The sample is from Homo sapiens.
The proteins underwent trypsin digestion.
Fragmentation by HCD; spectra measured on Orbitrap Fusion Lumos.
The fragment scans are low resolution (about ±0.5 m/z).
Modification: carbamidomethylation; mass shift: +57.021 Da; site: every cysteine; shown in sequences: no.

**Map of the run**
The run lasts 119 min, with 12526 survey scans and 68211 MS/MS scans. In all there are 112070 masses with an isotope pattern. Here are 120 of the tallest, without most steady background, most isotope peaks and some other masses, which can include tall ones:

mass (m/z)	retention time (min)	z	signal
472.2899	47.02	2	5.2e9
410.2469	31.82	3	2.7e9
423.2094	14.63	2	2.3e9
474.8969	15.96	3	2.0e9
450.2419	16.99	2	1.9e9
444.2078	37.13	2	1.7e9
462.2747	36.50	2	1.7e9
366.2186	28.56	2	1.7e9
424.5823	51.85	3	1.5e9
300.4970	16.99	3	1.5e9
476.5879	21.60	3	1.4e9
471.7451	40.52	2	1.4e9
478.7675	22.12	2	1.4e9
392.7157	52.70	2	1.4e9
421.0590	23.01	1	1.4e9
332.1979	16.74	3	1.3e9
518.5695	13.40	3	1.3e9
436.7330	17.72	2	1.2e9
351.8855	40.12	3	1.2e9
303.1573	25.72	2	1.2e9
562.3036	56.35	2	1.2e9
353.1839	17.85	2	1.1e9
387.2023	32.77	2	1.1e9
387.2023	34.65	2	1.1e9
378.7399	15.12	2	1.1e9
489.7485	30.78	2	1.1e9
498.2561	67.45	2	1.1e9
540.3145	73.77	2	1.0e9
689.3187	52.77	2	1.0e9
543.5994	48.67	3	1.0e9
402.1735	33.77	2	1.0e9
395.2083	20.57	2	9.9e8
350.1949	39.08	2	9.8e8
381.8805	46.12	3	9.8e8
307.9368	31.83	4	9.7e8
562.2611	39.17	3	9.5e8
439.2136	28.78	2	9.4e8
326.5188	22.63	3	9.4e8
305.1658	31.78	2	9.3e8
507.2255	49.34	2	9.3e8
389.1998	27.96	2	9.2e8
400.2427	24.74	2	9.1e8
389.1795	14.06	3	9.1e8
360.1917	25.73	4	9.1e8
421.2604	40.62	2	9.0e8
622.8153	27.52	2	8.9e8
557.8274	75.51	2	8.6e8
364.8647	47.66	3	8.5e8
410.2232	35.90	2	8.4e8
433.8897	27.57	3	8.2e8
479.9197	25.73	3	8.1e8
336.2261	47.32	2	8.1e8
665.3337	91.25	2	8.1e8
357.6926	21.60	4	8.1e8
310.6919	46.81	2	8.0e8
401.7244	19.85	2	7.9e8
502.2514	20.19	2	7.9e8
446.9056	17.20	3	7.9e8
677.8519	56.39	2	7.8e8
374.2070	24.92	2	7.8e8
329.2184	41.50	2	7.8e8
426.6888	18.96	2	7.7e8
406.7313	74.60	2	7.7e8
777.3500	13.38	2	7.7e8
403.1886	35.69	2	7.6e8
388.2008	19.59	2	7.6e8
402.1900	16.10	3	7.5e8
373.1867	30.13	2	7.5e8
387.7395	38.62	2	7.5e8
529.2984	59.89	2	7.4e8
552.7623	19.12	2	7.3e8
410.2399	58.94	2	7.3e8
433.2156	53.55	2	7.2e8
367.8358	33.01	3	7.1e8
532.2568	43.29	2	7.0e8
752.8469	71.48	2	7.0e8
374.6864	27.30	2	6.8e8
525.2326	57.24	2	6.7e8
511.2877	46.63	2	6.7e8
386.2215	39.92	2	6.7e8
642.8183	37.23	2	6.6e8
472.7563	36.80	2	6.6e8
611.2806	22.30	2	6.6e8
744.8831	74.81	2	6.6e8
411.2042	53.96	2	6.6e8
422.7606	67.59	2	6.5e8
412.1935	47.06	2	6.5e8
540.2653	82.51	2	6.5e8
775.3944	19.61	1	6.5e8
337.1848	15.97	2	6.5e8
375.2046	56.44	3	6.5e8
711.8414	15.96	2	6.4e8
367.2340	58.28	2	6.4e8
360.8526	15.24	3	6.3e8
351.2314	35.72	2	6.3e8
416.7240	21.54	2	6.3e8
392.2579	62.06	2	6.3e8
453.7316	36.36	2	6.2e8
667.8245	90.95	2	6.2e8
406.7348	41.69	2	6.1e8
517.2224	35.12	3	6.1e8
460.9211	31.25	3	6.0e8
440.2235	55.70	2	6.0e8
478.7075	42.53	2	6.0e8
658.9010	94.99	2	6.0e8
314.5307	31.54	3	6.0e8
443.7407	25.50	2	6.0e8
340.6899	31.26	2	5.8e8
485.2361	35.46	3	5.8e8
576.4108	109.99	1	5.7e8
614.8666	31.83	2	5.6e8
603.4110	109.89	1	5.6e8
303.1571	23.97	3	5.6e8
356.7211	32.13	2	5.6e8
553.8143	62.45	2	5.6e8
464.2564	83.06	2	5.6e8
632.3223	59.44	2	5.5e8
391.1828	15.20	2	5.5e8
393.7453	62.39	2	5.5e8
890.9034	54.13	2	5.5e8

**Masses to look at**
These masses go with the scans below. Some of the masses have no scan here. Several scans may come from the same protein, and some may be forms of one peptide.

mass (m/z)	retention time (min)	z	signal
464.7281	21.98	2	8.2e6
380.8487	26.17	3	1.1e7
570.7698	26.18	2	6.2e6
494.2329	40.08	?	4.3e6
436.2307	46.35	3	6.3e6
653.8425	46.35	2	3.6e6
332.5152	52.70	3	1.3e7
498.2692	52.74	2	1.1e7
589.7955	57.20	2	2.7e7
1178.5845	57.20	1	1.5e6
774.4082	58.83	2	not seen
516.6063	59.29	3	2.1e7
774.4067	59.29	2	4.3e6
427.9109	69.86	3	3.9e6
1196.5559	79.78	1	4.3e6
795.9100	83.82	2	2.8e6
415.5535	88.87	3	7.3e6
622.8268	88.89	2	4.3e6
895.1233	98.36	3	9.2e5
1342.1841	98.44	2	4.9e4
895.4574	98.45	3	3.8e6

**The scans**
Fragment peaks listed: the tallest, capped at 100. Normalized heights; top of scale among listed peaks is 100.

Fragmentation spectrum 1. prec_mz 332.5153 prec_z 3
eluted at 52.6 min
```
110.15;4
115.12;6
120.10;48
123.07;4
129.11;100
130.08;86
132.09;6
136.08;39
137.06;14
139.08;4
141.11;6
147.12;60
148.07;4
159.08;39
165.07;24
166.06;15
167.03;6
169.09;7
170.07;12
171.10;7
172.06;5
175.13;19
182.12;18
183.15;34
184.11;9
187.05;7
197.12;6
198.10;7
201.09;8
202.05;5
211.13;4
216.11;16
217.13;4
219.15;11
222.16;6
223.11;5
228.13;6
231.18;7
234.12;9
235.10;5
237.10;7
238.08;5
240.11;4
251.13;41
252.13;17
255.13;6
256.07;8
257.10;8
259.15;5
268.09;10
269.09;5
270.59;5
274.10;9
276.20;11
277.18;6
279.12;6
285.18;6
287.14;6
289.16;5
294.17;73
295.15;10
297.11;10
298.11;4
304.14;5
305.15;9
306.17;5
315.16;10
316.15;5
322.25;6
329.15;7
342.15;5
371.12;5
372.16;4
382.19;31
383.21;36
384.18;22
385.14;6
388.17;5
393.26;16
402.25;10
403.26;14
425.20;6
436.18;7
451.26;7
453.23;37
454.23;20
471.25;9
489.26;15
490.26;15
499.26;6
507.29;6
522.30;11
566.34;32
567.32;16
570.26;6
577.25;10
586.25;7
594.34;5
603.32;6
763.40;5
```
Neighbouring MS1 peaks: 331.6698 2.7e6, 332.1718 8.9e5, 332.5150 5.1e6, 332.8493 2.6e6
Identified fragments:
y1	147.12
y2	294.17
y3	393.26
y4	507.29
y5	594.34
b2	216.11
b3	402.25
b4	489.26
b5	603.32
y1-H2O	129.11
y2-H2O	276.20
b2-H2O	198.10
b4-H2O	471.25
immonium F	120.10
immonium W	159.08
Best candidate: SKWSNVFK
Match confidence: 0.99
Also possible: none found
Protein: LINE-1 type transposase domain-containing protein 1 (L1TD1, Q5T7N2)

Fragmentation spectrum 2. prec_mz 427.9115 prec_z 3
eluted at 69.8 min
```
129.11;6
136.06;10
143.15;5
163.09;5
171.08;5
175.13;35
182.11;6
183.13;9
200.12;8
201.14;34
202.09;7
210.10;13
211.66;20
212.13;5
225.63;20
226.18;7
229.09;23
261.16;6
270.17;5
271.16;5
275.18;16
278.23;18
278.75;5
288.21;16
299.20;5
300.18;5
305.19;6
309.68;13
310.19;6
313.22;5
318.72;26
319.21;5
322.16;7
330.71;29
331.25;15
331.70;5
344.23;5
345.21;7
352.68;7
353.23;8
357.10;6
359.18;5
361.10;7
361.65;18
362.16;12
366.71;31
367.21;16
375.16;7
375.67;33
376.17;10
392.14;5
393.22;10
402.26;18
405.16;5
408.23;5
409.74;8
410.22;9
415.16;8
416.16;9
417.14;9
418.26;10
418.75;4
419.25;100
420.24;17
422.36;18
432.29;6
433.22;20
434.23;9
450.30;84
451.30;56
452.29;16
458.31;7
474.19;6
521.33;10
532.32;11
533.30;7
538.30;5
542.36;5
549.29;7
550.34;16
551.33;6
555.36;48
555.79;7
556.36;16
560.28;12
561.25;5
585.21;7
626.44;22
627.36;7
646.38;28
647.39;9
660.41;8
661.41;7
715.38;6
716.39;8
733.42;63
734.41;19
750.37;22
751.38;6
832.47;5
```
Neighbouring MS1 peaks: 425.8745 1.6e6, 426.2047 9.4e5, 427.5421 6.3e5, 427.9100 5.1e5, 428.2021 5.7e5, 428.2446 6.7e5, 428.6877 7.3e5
Identified fragments:
y1	175.13
y2	322.16
y3	419.25
y3 2+	210.10
y4	532.32
y5	646.38
y6	733.42
y7	832.47
b1	200.12
b2	313.22
b3	450.30
b3 2+	225.63
b4	549.29
b4 2+	275.18
b5 2+	318.72
b6	750.37
b6 2+	375.67
y2-NH3	305.19
y3-NH3	402.26
b3-NH3	433.22
b5-H2O 2+	309.68
a4	521.33
b6-H2O 2+ or y6 2+	366.71
y3 isotope	420.24
y5 isotope	647.39
y6 isotope	734.41
b6 isotope	751.38
Best candidate: [+43.0058]-RLHVSNIPFR
Match confidence: 0.90
Also possible: none found
Protein: RNA binding protein fox-1 homolog 2 (RBFOX2, O43251) (or a close relative)

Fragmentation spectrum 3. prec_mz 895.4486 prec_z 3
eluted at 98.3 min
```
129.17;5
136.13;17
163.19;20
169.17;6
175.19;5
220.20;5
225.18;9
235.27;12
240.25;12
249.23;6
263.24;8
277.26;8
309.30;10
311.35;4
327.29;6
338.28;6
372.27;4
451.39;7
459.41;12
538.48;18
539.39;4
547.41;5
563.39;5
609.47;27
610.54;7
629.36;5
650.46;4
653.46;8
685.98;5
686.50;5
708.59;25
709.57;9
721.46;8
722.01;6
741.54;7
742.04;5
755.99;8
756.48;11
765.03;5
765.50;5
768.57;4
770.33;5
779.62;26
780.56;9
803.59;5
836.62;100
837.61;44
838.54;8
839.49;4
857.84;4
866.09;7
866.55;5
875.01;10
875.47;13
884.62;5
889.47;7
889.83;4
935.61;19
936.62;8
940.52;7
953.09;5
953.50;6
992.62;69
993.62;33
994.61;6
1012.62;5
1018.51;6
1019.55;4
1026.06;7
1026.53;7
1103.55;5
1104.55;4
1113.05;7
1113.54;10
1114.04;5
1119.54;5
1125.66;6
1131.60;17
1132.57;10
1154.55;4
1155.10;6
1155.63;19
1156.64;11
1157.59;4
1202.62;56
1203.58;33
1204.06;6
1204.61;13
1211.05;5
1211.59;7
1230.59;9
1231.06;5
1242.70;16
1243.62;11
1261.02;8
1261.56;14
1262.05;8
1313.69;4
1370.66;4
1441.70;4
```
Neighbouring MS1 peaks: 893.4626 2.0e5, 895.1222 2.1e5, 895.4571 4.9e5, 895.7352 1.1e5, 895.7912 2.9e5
Identified fragments: none made
Best candidate: unknown

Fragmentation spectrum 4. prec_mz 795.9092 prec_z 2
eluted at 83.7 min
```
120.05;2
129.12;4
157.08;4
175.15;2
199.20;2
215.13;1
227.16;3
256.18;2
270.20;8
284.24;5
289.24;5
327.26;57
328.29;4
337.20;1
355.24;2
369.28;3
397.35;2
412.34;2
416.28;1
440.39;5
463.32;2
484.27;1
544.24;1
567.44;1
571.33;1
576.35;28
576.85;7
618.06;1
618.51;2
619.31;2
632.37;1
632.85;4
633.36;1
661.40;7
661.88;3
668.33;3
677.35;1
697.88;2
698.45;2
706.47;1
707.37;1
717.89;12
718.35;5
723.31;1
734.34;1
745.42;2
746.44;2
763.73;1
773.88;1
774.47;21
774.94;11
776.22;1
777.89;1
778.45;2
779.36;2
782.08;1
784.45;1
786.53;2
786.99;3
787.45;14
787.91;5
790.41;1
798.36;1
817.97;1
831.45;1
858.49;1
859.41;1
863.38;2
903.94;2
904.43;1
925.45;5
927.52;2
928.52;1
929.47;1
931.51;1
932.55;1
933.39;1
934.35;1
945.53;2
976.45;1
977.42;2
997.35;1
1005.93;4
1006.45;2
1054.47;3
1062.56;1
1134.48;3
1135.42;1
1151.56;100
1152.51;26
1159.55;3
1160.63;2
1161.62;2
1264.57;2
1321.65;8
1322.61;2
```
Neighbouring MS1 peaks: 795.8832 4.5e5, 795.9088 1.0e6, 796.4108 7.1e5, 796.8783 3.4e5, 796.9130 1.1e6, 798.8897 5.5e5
Identified fragments:
y1	175.15
y2	289.24
y5	668.33
y7	925.45
y8	1054.47
y9	1151.56
y9 2+	576.35
y10 2+	632.85
y11	1321.65
y11 2+	661.40
y12 2+	717.89
b2	270.20
b3	327.26
b4	440.39
y9-NH3	1134.48
a1	129.12
prec-H2O 2+	786.99
y9-NH3 isotope	1135.42
y9 isotope	1152.51
y11 isotope	1322.61
Best candidate: [+43.0058]-LIGIPEKESYENR
Match confidence: 0.90
Also possible: none found
Protein: LINE-1 type transposase domain-containing protein 1 (L1TD1, Q5T7N2)

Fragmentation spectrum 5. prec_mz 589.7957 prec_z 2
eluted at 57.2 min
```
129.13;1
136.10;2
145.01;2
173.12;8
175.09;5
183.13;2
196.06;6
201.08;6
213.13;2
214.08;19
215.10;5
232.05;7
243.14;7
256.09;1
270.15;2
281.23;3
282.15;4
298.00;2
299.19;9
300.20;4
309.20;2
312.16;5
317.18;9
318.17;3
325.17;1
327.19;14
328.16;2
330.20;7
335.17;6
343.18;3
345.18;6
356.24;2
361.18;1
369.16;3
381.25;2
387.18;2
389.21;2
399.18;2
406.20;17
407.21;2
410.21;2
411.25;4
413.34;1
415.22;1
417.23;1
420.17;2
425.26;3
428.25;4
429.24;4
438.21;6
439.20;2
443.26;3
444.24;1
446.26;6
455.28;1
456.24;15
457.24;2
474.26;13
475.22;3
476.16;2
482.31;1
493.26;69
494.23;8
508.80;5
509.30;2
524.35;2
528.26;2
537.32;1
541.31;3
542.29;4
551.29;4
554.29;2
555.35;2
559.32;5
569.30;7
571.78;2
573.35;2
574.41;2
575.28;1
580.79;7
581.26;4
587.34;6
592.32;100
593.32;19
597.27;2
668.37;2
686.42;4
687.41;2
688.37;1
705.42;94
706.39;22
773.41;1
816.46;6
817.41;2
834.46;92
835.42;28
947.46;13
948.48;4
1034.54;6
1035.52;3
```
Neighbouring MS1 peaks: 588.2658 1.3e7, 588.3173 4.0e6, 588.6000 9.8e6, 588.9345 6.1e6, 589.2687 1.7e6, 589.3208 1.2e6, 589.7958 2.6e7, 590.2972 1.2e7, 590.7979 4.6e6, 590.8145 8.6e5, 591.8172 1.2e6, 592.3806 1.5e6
Identified fragments:
y1	175.09
y2	335.17
y3	406.20
y4	493.26
y5	592.32
y6	705.42
y7	834.46
y8	947.46
y9	1034.54
b2	145.01
b3	232.05
b4	345.18
b5	474.26
b6	587.34
b7	686.42
b3-H2O	214.08
b4-H2O	327.19
b5-H2O	456.24
b6-H2O	569.30
b7-H2O	668.37
a5	446.26
a6	559.32
a4 or y2-H2O	317.18
y3 isotope	407.21
b5-H2O isotope	457.24
y4 isotope	494.23
y5 isotope	593.32
y6 isotope	706.39
y7 isotope	835.42
y8 isotope	948.48
y9 isotope	1035.52
Best candidate: GSSLEIVSACR
Match confidence: 0.99
Also possible: none found
Protein: LINE-1 type transposase domain-containing protein 1 (L1TD1, Q5T7N2)

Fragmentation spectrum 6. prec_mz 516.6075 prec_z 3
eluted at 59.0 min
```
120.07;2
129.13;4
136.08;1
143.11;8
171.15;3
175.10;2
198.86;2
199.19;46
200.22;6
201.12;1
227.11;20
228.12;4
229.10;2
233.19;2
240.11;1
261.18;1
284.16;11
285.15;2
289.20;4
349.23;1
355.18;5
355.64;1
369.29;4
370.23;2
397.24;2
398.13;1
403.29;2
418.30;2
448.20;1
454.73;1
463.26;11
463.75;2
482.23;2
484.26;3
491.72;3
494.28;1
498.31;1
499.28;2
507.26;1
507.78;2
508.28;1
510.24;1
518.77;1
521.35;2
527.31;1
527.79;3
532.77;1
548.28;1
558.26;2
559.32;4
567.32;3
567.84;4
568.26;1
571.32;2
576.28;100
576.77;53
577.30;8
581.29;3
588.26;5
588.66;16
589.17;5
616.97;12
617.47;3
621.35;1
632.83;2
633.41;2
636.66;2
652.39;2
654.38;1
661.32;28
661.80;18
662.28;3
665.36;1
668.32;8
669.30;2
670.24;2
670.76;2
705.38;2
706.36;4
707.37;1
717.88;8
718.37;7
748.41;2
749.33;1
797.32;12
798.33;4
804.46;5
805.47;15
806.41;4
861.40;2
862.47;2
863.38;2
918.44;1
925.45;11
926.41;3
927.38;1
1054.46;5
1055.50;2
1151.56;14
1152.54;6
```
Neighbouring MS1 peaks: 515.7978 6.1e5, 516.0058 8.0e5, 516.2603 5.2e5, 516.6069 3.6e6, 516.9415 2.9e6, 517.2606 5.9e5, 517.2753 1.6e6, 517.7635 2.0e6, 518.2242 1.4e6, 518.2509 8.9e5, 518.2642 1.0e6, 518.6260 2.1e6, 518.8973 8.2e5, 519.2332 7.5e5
Relative to scan 4, this peptide measures about 43.00 Da lighter. Shared peaks include scan 4's y5, y7, y8, y9, y9 2+, y10 2+, y11 2+ and y12 2+. Moved by the same mass: that scan's b2 to 227.11, b3 to 284.16, b4 to 397.24.
Identified fragments:
y1	175.10
y2	289.20
y4	581.29
y5	668.32
y6	797.32
y7	925.45
y7 2+	463.26
y8	1054.46
y8 2+	527.79
y9	1151.56
y9 2+	576.28
y10 2+	632.83
y11 2+	661.32
y12 2+	717.88
b2	227.11
b3	284.16
b4	397.24
b9 2+	484.26
a2	199.19
a4	369.29
y5 isotope	669.30
y6 isotope	798.33
y7 isotope	926.41
y8 isotope	1055.50
y9 isotope	1152.54
Best candidate: LIGIPEKESYENR
Match confidence: 0.99
Also possible: none found
Protein: LINE-1 type transposase domain-containing protein 1 (L1TD1, Q5T7N2)

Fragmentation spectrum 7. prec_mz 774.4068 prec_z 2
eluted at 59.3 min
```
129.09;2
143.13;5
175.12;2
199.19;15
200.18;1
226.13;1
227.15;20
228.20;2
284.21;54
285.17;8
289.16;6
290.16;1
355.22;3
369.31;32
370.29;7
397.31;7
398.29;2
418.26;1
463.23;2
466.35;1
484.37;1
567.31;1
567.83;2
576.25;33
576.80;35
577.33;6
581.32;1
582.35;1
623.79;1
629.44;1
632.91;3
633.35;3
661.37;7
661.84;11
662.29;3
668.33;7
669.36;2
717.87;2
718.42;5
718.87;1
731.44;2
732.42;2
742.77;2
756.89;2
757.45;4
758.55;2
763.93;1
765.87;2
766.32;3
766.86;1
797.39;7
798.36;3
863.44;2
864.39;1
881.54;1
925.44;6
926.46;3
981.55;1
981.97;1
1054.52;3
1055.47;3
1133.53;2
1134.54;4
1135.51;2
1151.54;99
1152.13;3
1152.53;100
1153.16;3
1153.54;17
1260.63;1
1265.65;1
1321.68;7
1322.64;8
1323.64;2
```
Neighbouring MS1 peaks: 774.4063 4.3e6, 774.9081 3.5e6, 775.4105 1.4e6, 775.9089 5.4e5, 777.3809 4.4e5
Same neutral mass as scan 6, at another charge and at about the same time. The peaks in common include that scan's y7, y7 2+, y8, y9, y9 2+, y10 2+, y11 2+ and y12 2+.
Identified fragments:
y1	175.12
y2	289.16
y3	418.26
y4	581.32
y5	668.33
y6	797.39
y7	925.44
y7 2+	463.23
y8	1054.52
y9	1151.54
y9 2+	576.25
y10 2+	632.91
y11	1321.68
y11 2+	661.37
y12 2+	717.87
b2	227.15
b3	284.21
b4	397.31
y9-NH3	1134.54
a2	199.19
a4	369.31
b4 isotope	398.29
y5 isotope	669.36
y6 isotope	798.36
y7 isotope	926.46
y9-NH3 isotope	1135.51
y11 isotope	1322.64
Best candidate: LIGIPEKESYENR
Match confidence: 0.99
Also possible: none found
Protein: LINE-1 type transposase domain-containing protein 1 (L1TD1, Q5T7N2)

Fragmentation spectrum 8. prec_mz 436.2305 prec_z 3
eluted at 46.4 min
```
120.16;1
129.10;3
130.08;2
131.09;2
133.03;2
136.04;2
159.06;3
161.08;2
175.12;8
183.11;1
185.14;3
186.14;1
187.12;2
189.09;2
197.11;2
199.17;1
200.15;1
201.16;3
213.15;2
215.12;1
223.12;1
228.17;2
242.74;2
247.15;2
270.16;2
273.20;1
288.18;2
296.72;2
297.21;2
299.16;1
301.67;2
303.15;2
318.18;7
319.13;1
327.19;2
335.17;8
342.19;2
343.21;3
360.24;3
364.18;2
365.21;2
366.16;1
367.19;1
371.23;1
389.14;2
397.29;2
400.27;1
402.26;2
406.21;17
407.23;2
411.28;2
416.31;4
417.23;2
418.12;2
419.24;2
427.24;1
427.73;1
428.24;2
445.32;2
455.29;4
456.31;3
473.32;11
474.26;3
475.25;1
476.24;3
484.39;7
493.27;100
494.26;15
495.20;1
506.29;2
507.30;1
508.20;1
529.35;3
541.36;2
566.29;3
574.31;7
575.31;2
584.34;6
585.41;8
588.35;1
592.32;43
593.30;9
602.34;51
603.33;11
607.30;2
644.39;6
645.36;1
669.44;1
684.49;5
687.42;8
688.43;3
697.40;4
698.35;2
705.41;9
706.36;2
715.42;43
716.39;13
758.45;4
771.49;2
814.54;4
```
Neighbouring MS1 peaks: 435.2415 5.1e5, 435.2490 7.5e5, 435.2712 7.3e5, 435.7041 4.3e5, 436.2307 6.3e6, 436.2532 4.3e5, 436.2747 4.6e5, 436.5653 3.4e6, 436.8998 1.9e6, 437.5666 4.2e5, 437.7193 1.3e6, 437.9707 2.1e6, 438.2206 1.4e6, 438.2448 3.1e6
Relative to scan 5, the neutral mass is about 128.09 Da heavier. The peaks in common include scan 5's y1, y2, y3, y4, y5 and y6. Moved by the same mass: scan 5's b3 to 360.24 (b4 here), b4 to 473.32 (b5 here), b5 to 602.34 (b6 here), b6 to 715.42 (b7 here), b7 to 814.54 (b8 here).
Identified fragments:
y1	175.12
y2	335.17
y3	406.21
y4	493.27
y4 2+	247.15
y5	592.32
y6	705.41
b4	360.24
b5	473.32
b6	602.34
b7	715.42
b8	814.54
y2-NH3	318.18
y4-NH3	476.24
b4-H2O	342.19
b4-NH3	343.21
b5-H2O	455.29
b6-H2O	584.34
b7-H2O	697.40
a5	445.32
y6-H2O or a7	687.42
y3 isotope	407.23
y4 isotope	494.26
y5 isotope	593.30
b6 isotope	603.33
b7-H2O isotope	698.35
y6 isotope	706.36
b7 isotope	716.39
Best candidate: KGSSLEIVSACR
Match confidence: 0.99
Also possible: none found
Protein: LINE-1 type transposase domain-containing protein 1 (L1TD1, Q5T7N2)

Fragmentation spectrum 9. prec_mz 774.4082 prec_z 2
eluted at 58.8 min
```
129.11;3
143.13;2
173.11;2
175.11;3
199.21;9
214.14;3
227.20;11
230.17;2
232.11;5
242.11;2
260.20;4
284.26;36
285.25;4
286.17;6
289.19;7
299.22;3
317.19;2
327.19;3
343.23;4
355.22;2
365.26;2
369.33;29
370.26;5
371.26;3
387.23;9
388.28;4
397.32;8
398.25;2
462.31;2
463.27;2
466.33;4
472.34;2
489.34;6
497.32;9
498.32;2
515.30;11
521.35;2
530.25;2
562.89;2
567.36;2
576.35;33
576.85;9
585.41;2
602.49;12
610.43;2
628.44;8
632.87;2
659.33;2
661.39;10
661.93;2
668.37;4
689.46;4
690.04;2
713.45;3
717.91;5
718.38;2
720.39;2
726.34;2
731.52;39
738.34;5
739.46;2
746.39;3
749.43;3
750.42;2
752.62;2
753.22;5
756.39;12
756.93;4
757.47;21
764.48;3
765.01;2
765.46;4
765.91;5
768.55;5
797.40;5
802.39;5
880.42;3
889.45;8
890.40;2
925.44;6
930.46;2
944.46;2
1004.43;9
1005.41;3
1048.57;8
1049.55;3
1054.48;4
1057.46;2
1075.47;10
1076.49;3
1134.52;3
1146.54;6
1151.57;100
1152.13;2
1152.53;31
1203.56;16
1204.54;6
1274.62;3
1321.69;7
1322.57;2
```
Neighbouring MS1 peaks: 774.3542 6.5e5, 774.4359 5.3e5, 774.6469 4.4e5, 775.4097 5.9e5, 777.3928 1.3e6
The same neutral mass as scan 6, in a different charge state and at about the same time. Recurring here: that scan's y6, y7, y8, y9, y9 2+, y10 2+, y11 2+ and y12 2+.
Identified fragments:
y1	175.11
y2	289.19
y5	668.37
y6	797.40
y7	925.44
y8	1054.48
y9	1151.57
y9 2+	576.35
y10 2+	632.87
y11	1321.69
y11 2+	661.39
y12 2+	717.91
b2	227.20
b3	284.26
b4	397.32
y9-NH3	1134.52
a2	199.21
a4	369.33
a5	466.33
prec-H2O 2+	765.46
b4 isotope	398.25
y11 isotope	1322.57
Best candidate: LIGIPEKESYENR
Match confidence: 0.99
Also possible: none found
Protein: LINE-1 type transposase domain-containing protein 1 (L1TD1, Q5T7N2)

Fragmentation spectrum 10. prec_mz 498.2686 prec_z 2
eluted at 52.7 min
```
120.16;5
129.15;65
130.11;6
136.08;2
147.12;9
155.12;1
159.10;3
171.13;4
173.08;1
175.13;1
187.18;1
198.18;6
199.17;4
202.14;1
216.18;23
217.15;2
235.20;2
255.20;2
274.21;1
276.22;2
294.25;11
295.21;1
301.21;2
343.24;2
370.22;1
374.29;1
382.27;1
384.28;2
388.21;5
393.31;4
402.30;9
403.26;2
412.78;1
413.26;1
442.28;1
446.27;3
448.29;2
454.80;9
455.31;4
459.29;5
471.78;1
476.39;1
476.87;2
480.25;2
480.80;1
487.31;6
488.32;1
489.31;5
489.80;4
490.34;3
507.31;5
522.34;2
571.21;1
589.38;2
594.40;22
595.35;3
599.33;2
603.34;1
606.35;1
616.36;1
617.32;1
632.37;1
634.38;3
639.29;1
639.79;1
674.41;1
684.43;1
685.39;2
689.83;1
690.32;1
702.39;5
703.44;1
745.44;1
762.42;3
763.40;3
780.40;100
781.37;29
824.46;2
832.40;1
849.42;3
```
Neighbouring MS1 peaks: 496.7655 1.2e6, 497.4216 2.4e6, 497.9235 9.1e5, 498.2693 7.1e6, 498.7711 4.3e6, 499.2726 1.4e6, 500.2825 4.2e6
Same neutral mass as scan 1, in a different charge state and at about the same time. Shared peaks include that scan's b2, b3, y1, y2, y3, y4 and y5.
Identified fragments:
y1	147.12
y2	294.25
y3	393.31
y4	507.31
y5	594.40
y6	780.40
y7 2+	454.80
b2	216.18
b3	402.30
b6	702.39
b7	849.42
y1-H2O	129.15
y6-H2O	762.42
b2-H2O	198.18
b6-NH3	685.39
immonium F	120.16
immonium W	159.10
b3 isotope	403.26
y5 isotope	595.35
b6 isotope	703.44
y6 isotope	781.37
Best candidate: SKWSNVFK
Match confidence: 0.99
Also possible: none found
Protein: LINE-1 type transposase domain-containing protein 1 (L1TD1, Q5T7N2)

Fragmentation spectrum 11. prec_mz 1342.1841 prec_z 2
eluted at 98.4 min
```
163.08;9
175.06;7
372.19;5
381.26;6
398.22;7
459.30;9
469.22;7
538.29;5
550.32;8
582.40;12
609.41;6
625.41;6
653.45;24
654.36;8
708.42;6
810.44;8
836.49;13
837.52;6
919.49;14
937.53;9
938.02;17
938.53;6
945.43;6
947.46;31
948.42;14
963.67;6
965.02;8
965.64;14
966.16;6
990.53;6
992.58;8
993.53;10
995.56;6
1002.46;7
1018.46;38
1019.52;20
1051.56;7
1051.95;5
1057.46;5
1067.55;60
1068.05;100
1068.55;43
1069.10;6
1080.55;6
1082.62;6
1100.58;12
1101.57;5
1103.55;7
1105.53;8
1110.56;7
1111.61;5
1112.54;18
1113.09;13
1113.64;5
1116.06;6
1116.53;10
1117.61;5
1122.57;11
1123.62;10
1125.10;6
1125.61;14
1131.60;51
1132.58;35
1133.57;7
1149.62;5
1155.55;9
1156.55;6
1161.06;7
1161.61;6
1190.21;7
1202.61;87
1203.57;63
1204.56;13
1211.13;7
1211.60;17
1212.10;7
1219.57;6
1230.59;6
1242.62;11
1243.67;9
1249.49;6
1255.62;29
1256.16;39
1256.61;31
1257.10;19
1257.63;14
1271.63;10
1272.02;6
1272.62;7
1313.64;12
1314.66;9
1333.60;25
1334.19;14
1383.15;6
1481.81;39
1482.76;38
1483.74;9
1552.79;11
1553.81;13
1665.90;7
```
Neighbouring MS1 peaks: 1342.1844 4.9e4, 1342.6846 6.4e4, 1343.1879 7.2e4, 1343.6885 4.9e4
Identified fragments:
y1	175.06
y4	538.29
y5	609.41
y6	708.42
y8	836.49
y10	992.58
y11	1155.55
y12	1242.62
y13	1313.64
y15	1481.81
y16	1552.79
y17	1665.90
y19 2+	937.53
y21 2+	1068.05
y22 2+	1125.10
y24 2+	1211.60
b5	550.32
b7	810.44
b8	947.46
b9	1018.46
b10	1131.60
b11	1202.61
a8	919.49
a9	990.53
a10	1103.55
a12	1271.63
y8 isotope	837.52
b8 isotope	948.42
b9 isotope	1019.52
b10 isotope	1132.58
y11 isotope	1156.55
b11 isotope	1203.57
y12 isotope	1243.67
y13 isotope	1314.66
y15 isotope	1482.76
y16 isotope	1553.81
Best candidate: VYTADPYHALAPAASYGVGAVASLYR
Match confidence: 0.99
Also possible: none found
Protein: RNA binding protein fox-1 homolog 2 (RBFOX2, O43251)

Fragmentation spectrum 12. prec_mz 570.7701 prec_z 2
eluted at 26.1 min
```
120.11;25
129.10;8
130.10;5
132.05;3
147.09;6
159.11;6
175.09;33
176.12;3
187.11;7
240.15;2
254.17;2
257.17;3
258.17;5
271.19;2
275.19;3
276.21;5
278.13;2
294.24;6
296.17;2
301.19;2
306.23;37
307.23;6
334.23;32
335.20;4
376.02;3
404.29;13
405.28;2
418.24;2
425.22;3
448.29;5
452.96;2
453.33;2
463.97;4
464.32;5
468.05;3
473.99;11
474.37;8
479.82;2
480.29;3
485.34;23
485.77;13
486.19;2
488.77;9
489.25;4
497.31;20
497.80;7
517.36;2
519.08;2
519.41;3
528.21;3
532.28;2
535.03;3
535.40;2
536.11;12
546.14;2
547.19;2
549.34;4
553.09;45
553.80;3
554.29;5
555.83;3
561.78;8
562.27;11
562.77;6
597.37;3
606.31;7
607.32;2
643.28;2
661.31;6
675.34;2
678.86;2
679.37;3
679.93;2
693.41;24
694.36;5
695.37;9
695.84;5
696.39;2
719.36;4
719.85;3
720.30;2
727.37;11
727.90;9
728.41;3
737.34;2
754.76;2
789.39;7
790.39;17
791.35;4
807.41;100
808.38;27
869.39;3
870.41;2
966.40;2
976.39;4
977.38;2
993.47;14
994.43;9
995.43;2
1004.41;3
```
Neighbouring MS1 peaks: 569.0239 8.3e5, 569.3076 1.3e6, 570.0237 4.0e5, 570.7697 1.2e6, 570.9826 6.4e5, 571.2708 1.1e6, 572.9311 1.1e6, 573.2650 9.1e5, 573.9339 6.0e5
Identified fragments:
y1	147.09
y2	276.21
y3	404.29
y4	519.41
y5	606.31
y6	693.41
y7	807.41
y8	993.47
y8 2+	497.31
b2	334.23
b3	448.29
b4	535.40
b6	737.34
y1-H2O	129.10
y2-H2O	258.17
y6-H2O	675.34
y7-H2O	789.39
y7-NH3	790.39
b6-H2O	719.36
a2	306.23
immonium W	159.11
y3 isotope	405.28
y5 isotope	607.32
y6 isotope	694.36
y7-NH3 isotope	791.35
y7 isotope	808.38
Best candidate: FWNSSDKEK
Match confidence: 0.99
Also possible: none found
Protein: LINE-1 type transposase domain-containing protein 1 (L1TD1, Q5T7N2)

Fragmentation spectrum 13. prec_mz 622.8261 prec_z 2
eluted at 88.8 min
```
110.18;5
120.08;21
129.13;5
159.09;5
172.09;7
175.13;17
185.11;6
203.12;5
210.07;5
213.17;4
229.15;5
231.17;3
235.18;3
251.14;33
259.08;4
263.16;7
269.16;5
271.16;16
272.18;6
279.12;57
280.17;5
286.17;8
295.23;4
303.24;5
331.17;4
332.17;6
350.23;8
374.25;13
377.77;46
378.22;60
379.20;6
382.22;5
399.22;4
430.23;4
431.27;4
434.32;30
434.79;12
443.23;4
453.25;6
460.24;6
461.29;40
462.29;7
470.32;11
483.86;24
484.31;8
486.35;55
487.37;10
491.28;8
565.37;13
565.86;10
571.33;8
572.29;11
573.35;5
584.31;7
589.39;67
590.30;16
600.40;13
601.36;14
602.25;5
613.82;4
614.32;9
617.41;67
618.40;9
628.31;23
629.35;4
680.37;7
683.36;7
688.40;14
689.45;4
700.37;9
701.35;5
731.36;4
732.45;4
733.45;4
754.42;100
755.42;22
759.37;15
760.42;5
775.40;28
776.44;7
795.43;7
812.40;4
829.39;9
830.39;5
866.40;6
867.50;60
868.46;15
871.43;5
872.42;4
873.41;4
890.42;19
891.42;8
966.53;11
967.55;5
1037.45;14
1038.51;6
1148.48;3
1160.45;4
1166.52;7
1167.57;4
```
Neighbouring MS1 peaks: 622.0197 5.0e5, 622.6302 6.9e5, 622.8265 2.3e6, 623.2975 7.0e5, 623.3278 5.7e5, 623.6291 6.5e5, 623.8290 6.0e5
Identified fragments:
y1	175.13
y4	486.35
y5	617.41
y6	754.42
y6 2+	377.77
y7	867.50
y7 2+	434.32
y8	966.53
y8 2+	483.86
y9 2+	565.37
b2	279.12
b3	378.22
b4	491.28
b5	628.31
b6	759.37
y2-NH3	271.16
a2	251.14
a3	350.23
a6	731.36
y5-NH3 or a5	600.40
immonium H	110.18
b3 isotope	379.20
y4 isotope	487.37
y5 isotope	618.40
b5 isotope	629.35
y6 isotope	755.42
b6 isotope	760.42
y7 isotope	868.46
y8 isotope	967.55
Best candidate: DYVLHMPTLR
Match confidence: 0.99
Also possible: none found
Protein: LINE-1 type transposase domain-containing protein 1 (L1TD1, Q5T7N2)

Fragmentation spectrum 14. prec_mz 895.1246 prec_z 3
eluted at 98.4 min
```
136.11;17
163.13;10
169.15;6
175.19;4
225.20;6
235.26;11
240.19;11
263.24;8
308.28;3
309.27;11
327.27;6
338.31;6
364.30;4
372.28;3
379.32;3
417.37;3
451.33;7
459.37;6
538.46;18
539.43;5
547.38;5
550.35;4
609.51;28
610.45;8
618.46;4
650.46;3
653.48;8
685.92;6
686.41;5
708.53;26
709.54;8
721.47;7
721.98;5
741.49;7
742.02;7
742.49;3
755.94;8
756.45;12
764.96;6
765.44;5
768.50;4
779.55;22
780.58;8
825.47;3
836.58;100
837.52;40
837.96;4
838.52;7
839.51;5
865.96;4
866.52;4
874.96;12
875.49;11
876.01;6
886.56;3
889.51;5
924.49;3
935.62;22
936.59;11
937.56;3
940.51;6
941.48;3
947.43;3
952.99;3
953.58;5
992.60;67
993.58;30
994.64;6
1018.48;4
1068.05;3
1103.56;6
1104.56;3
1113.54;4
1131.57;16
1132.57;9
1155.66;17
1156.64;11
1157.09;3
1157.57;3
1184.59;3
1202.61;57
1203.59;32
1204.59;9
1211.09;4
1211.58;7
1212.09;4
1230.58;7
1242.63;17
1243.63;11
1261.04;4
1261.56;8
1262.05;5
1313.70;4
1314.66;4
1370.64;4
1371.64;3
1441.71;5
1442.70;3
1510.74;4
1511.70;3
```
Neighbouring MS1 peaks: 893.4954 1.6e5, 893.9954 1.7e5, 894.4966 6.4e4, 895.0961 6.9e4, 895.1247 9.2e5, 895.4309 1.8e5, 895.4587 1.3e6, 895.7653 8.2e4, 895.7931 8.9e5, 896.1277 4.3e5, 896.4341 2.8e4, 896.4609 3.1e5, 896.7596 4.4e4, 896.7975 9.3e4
Same neutral mass as scan 11, in a different charge state and at about the same time. The peaks in common include that scan's y4, y5, y6, y8, y10, y11, y12 and y13.
Identified fragments:
y1	175.19
y2	338.31
y3	451.33
y4	538.46
y5	609.51
y6	708.53
y7	779.55
y8	836.58
y9	935.62
y10	992.60
y11	1155.66
y12	1242.63
y13	1313.70
y15 2+	741.49
b2	263.24
b3	364.30
b5	550.35
b8	947.43
b9	1018.48
b10	1131.57
b11	1202.61
b13 2+	685.92
b14	1441.71
b14 2+	721.47
b15 2+	764.96
b17 2+	874.96
b18 2+	924.49
b4-H2O	417.37
a2	235.26
immonium Y	136.11
y4 isotope	539.43
y5 isotope	610.45
y6 isotope	709.54
y7 isotope	780.58
y8 isotope	837.52
y9 isotope	936.59
y10 isotope	993.58
b10 isotope	1132.57
y11 isotope	1156.64
b11 isotope	1203.59
y12 isotope	1243.63
y13 isotope	1314.66
b14 isotope	1442.70
Best candidate: VYTADPYHALAPAASYGVGAVASLYR
Match confidence: 0.99
Also possible: none found
Protein: RNA binding protein fox-1 homolog 2 (RBFOX2, O43251)

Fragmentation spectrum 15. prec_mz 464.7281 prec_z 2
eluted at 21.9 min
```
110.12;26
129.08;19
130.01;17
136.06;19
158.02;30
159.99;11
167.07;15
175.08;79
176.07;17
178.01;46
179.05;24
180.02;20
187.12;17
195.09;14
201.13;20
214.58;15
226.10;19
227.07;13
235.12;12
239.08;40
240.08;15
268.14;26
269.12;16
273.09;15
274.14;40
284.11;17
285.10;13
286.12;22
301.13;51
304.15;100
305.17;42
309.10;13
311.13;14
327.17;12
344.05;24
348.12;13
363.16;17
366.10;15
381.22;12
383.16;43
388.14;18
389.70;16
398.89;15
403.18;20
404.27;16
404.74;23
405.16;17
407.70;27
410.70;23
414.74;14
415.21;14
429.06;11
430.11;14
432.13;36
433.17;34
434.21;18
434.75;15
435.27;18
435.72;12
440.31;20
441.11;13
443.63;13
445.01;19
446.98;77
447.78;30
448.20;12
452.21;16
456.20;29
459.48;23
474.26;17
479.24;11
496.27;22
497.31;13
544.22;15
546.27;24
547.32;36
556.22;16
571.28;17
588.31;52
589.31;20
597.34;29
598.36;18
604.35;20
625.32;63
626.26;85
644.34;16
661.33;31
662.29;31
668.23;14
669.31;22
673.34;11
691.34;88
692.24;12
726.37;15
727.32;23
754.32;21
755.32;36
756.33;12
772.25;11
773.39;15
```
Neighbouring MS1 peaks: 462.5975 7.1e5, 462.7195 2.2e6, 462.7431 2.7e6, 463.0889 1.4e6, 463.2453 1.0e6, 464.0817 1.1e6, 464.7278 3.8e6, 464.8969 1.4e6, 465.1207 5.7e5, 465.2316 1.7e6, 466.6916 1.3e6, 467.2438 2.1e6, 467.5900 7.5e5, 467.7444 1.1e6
Identified fragments:
y1	175.08
y2	304.15
y4	546.27
y4 2+	274.14
y5	661.33
b2	268.14
b3	383.16
b4	496.27
b5	625.32
b6	754.32
y2-H2O	286.12
y3-H2O	415.21
b3-NH3	366.10
b4-NH3	479.24
Best candidate: [-17.0265]-QRDIEER
Match confidence: 0.99
Also possible: none found
Protein: LINE-1 type transposase domain-containing protein 1 (L1TD1, Q5T7N2) (or a close relative)

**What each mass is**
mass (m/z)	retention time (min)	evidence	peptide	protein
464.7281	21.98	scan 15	[-17.0265]-QRDIEER	L1TD1 (or a close relative)
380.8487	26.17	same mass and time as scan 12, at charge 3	FWNSSDKEK	L1TD1
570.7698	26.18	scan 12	FWNSSDKEK	L1TD1
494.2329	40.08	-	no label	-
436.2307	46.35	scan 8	KGSSLEIVSACR	L1TD1
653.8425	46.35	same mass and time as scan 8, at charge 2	KGSSLEIVSACR	L1TD1
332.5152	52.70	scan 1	SKWSNVFK	L1TD1
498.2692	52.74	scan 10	SKWSNVFK	L1TD1
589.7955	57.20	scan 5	GSSLEIVSACR	L1TD1
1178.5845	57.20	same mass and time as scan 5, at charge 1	GSSLEIVSACR	L1TD1
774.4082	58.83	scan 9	LIGIPEKESYENR	L1TD1
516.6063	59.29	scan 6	LIGIPEKESYENR	L1TD1
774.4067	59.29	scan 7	LIGIPEKESYENR	L1TD1
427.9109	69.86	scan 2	[+43.0058]-RLHVSNIPFR	RBFOX2 (or a close relative)
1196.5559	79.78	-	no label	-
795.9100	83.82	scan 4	[+43.0058]-LIGIPEKESYENR	L1TD1
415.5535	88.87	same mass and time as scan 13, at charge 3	DYVLHMPTLR	L1TD1
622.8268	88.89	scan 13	DYVLHMPTLR	L1TD1
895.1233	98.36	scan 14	VYTADPYHALAPAASYGVGAVASLYR	RBFOX2
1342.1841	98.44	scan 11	VYTADPYHALAPAASYGVGAVASLYR	RBFOX2
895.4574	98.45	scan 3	no label	-

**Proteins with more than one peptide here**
- Scans 1, 4, 5, 6, 7, 8, 9, 10, 12, 13 and 15: 7 peptides of LINE-1 type transposase domain-containing protein 1 (L1TD1, Q5T7N2). These scans cover residues 690-696, 704-716, 734-745, 764-772, 805-812 and 848-857 of its 865 residues. 1 of the peptides could also come from a close relative.
- Scans 2, 11 and 14: 2 peptides of RNA binding protein fox-1 homolog 2 (RBFOX2, O43251). These scans cover residues 122-131 and 356-381 of its 390 residues. 1 of the peptides could also come from a close relative.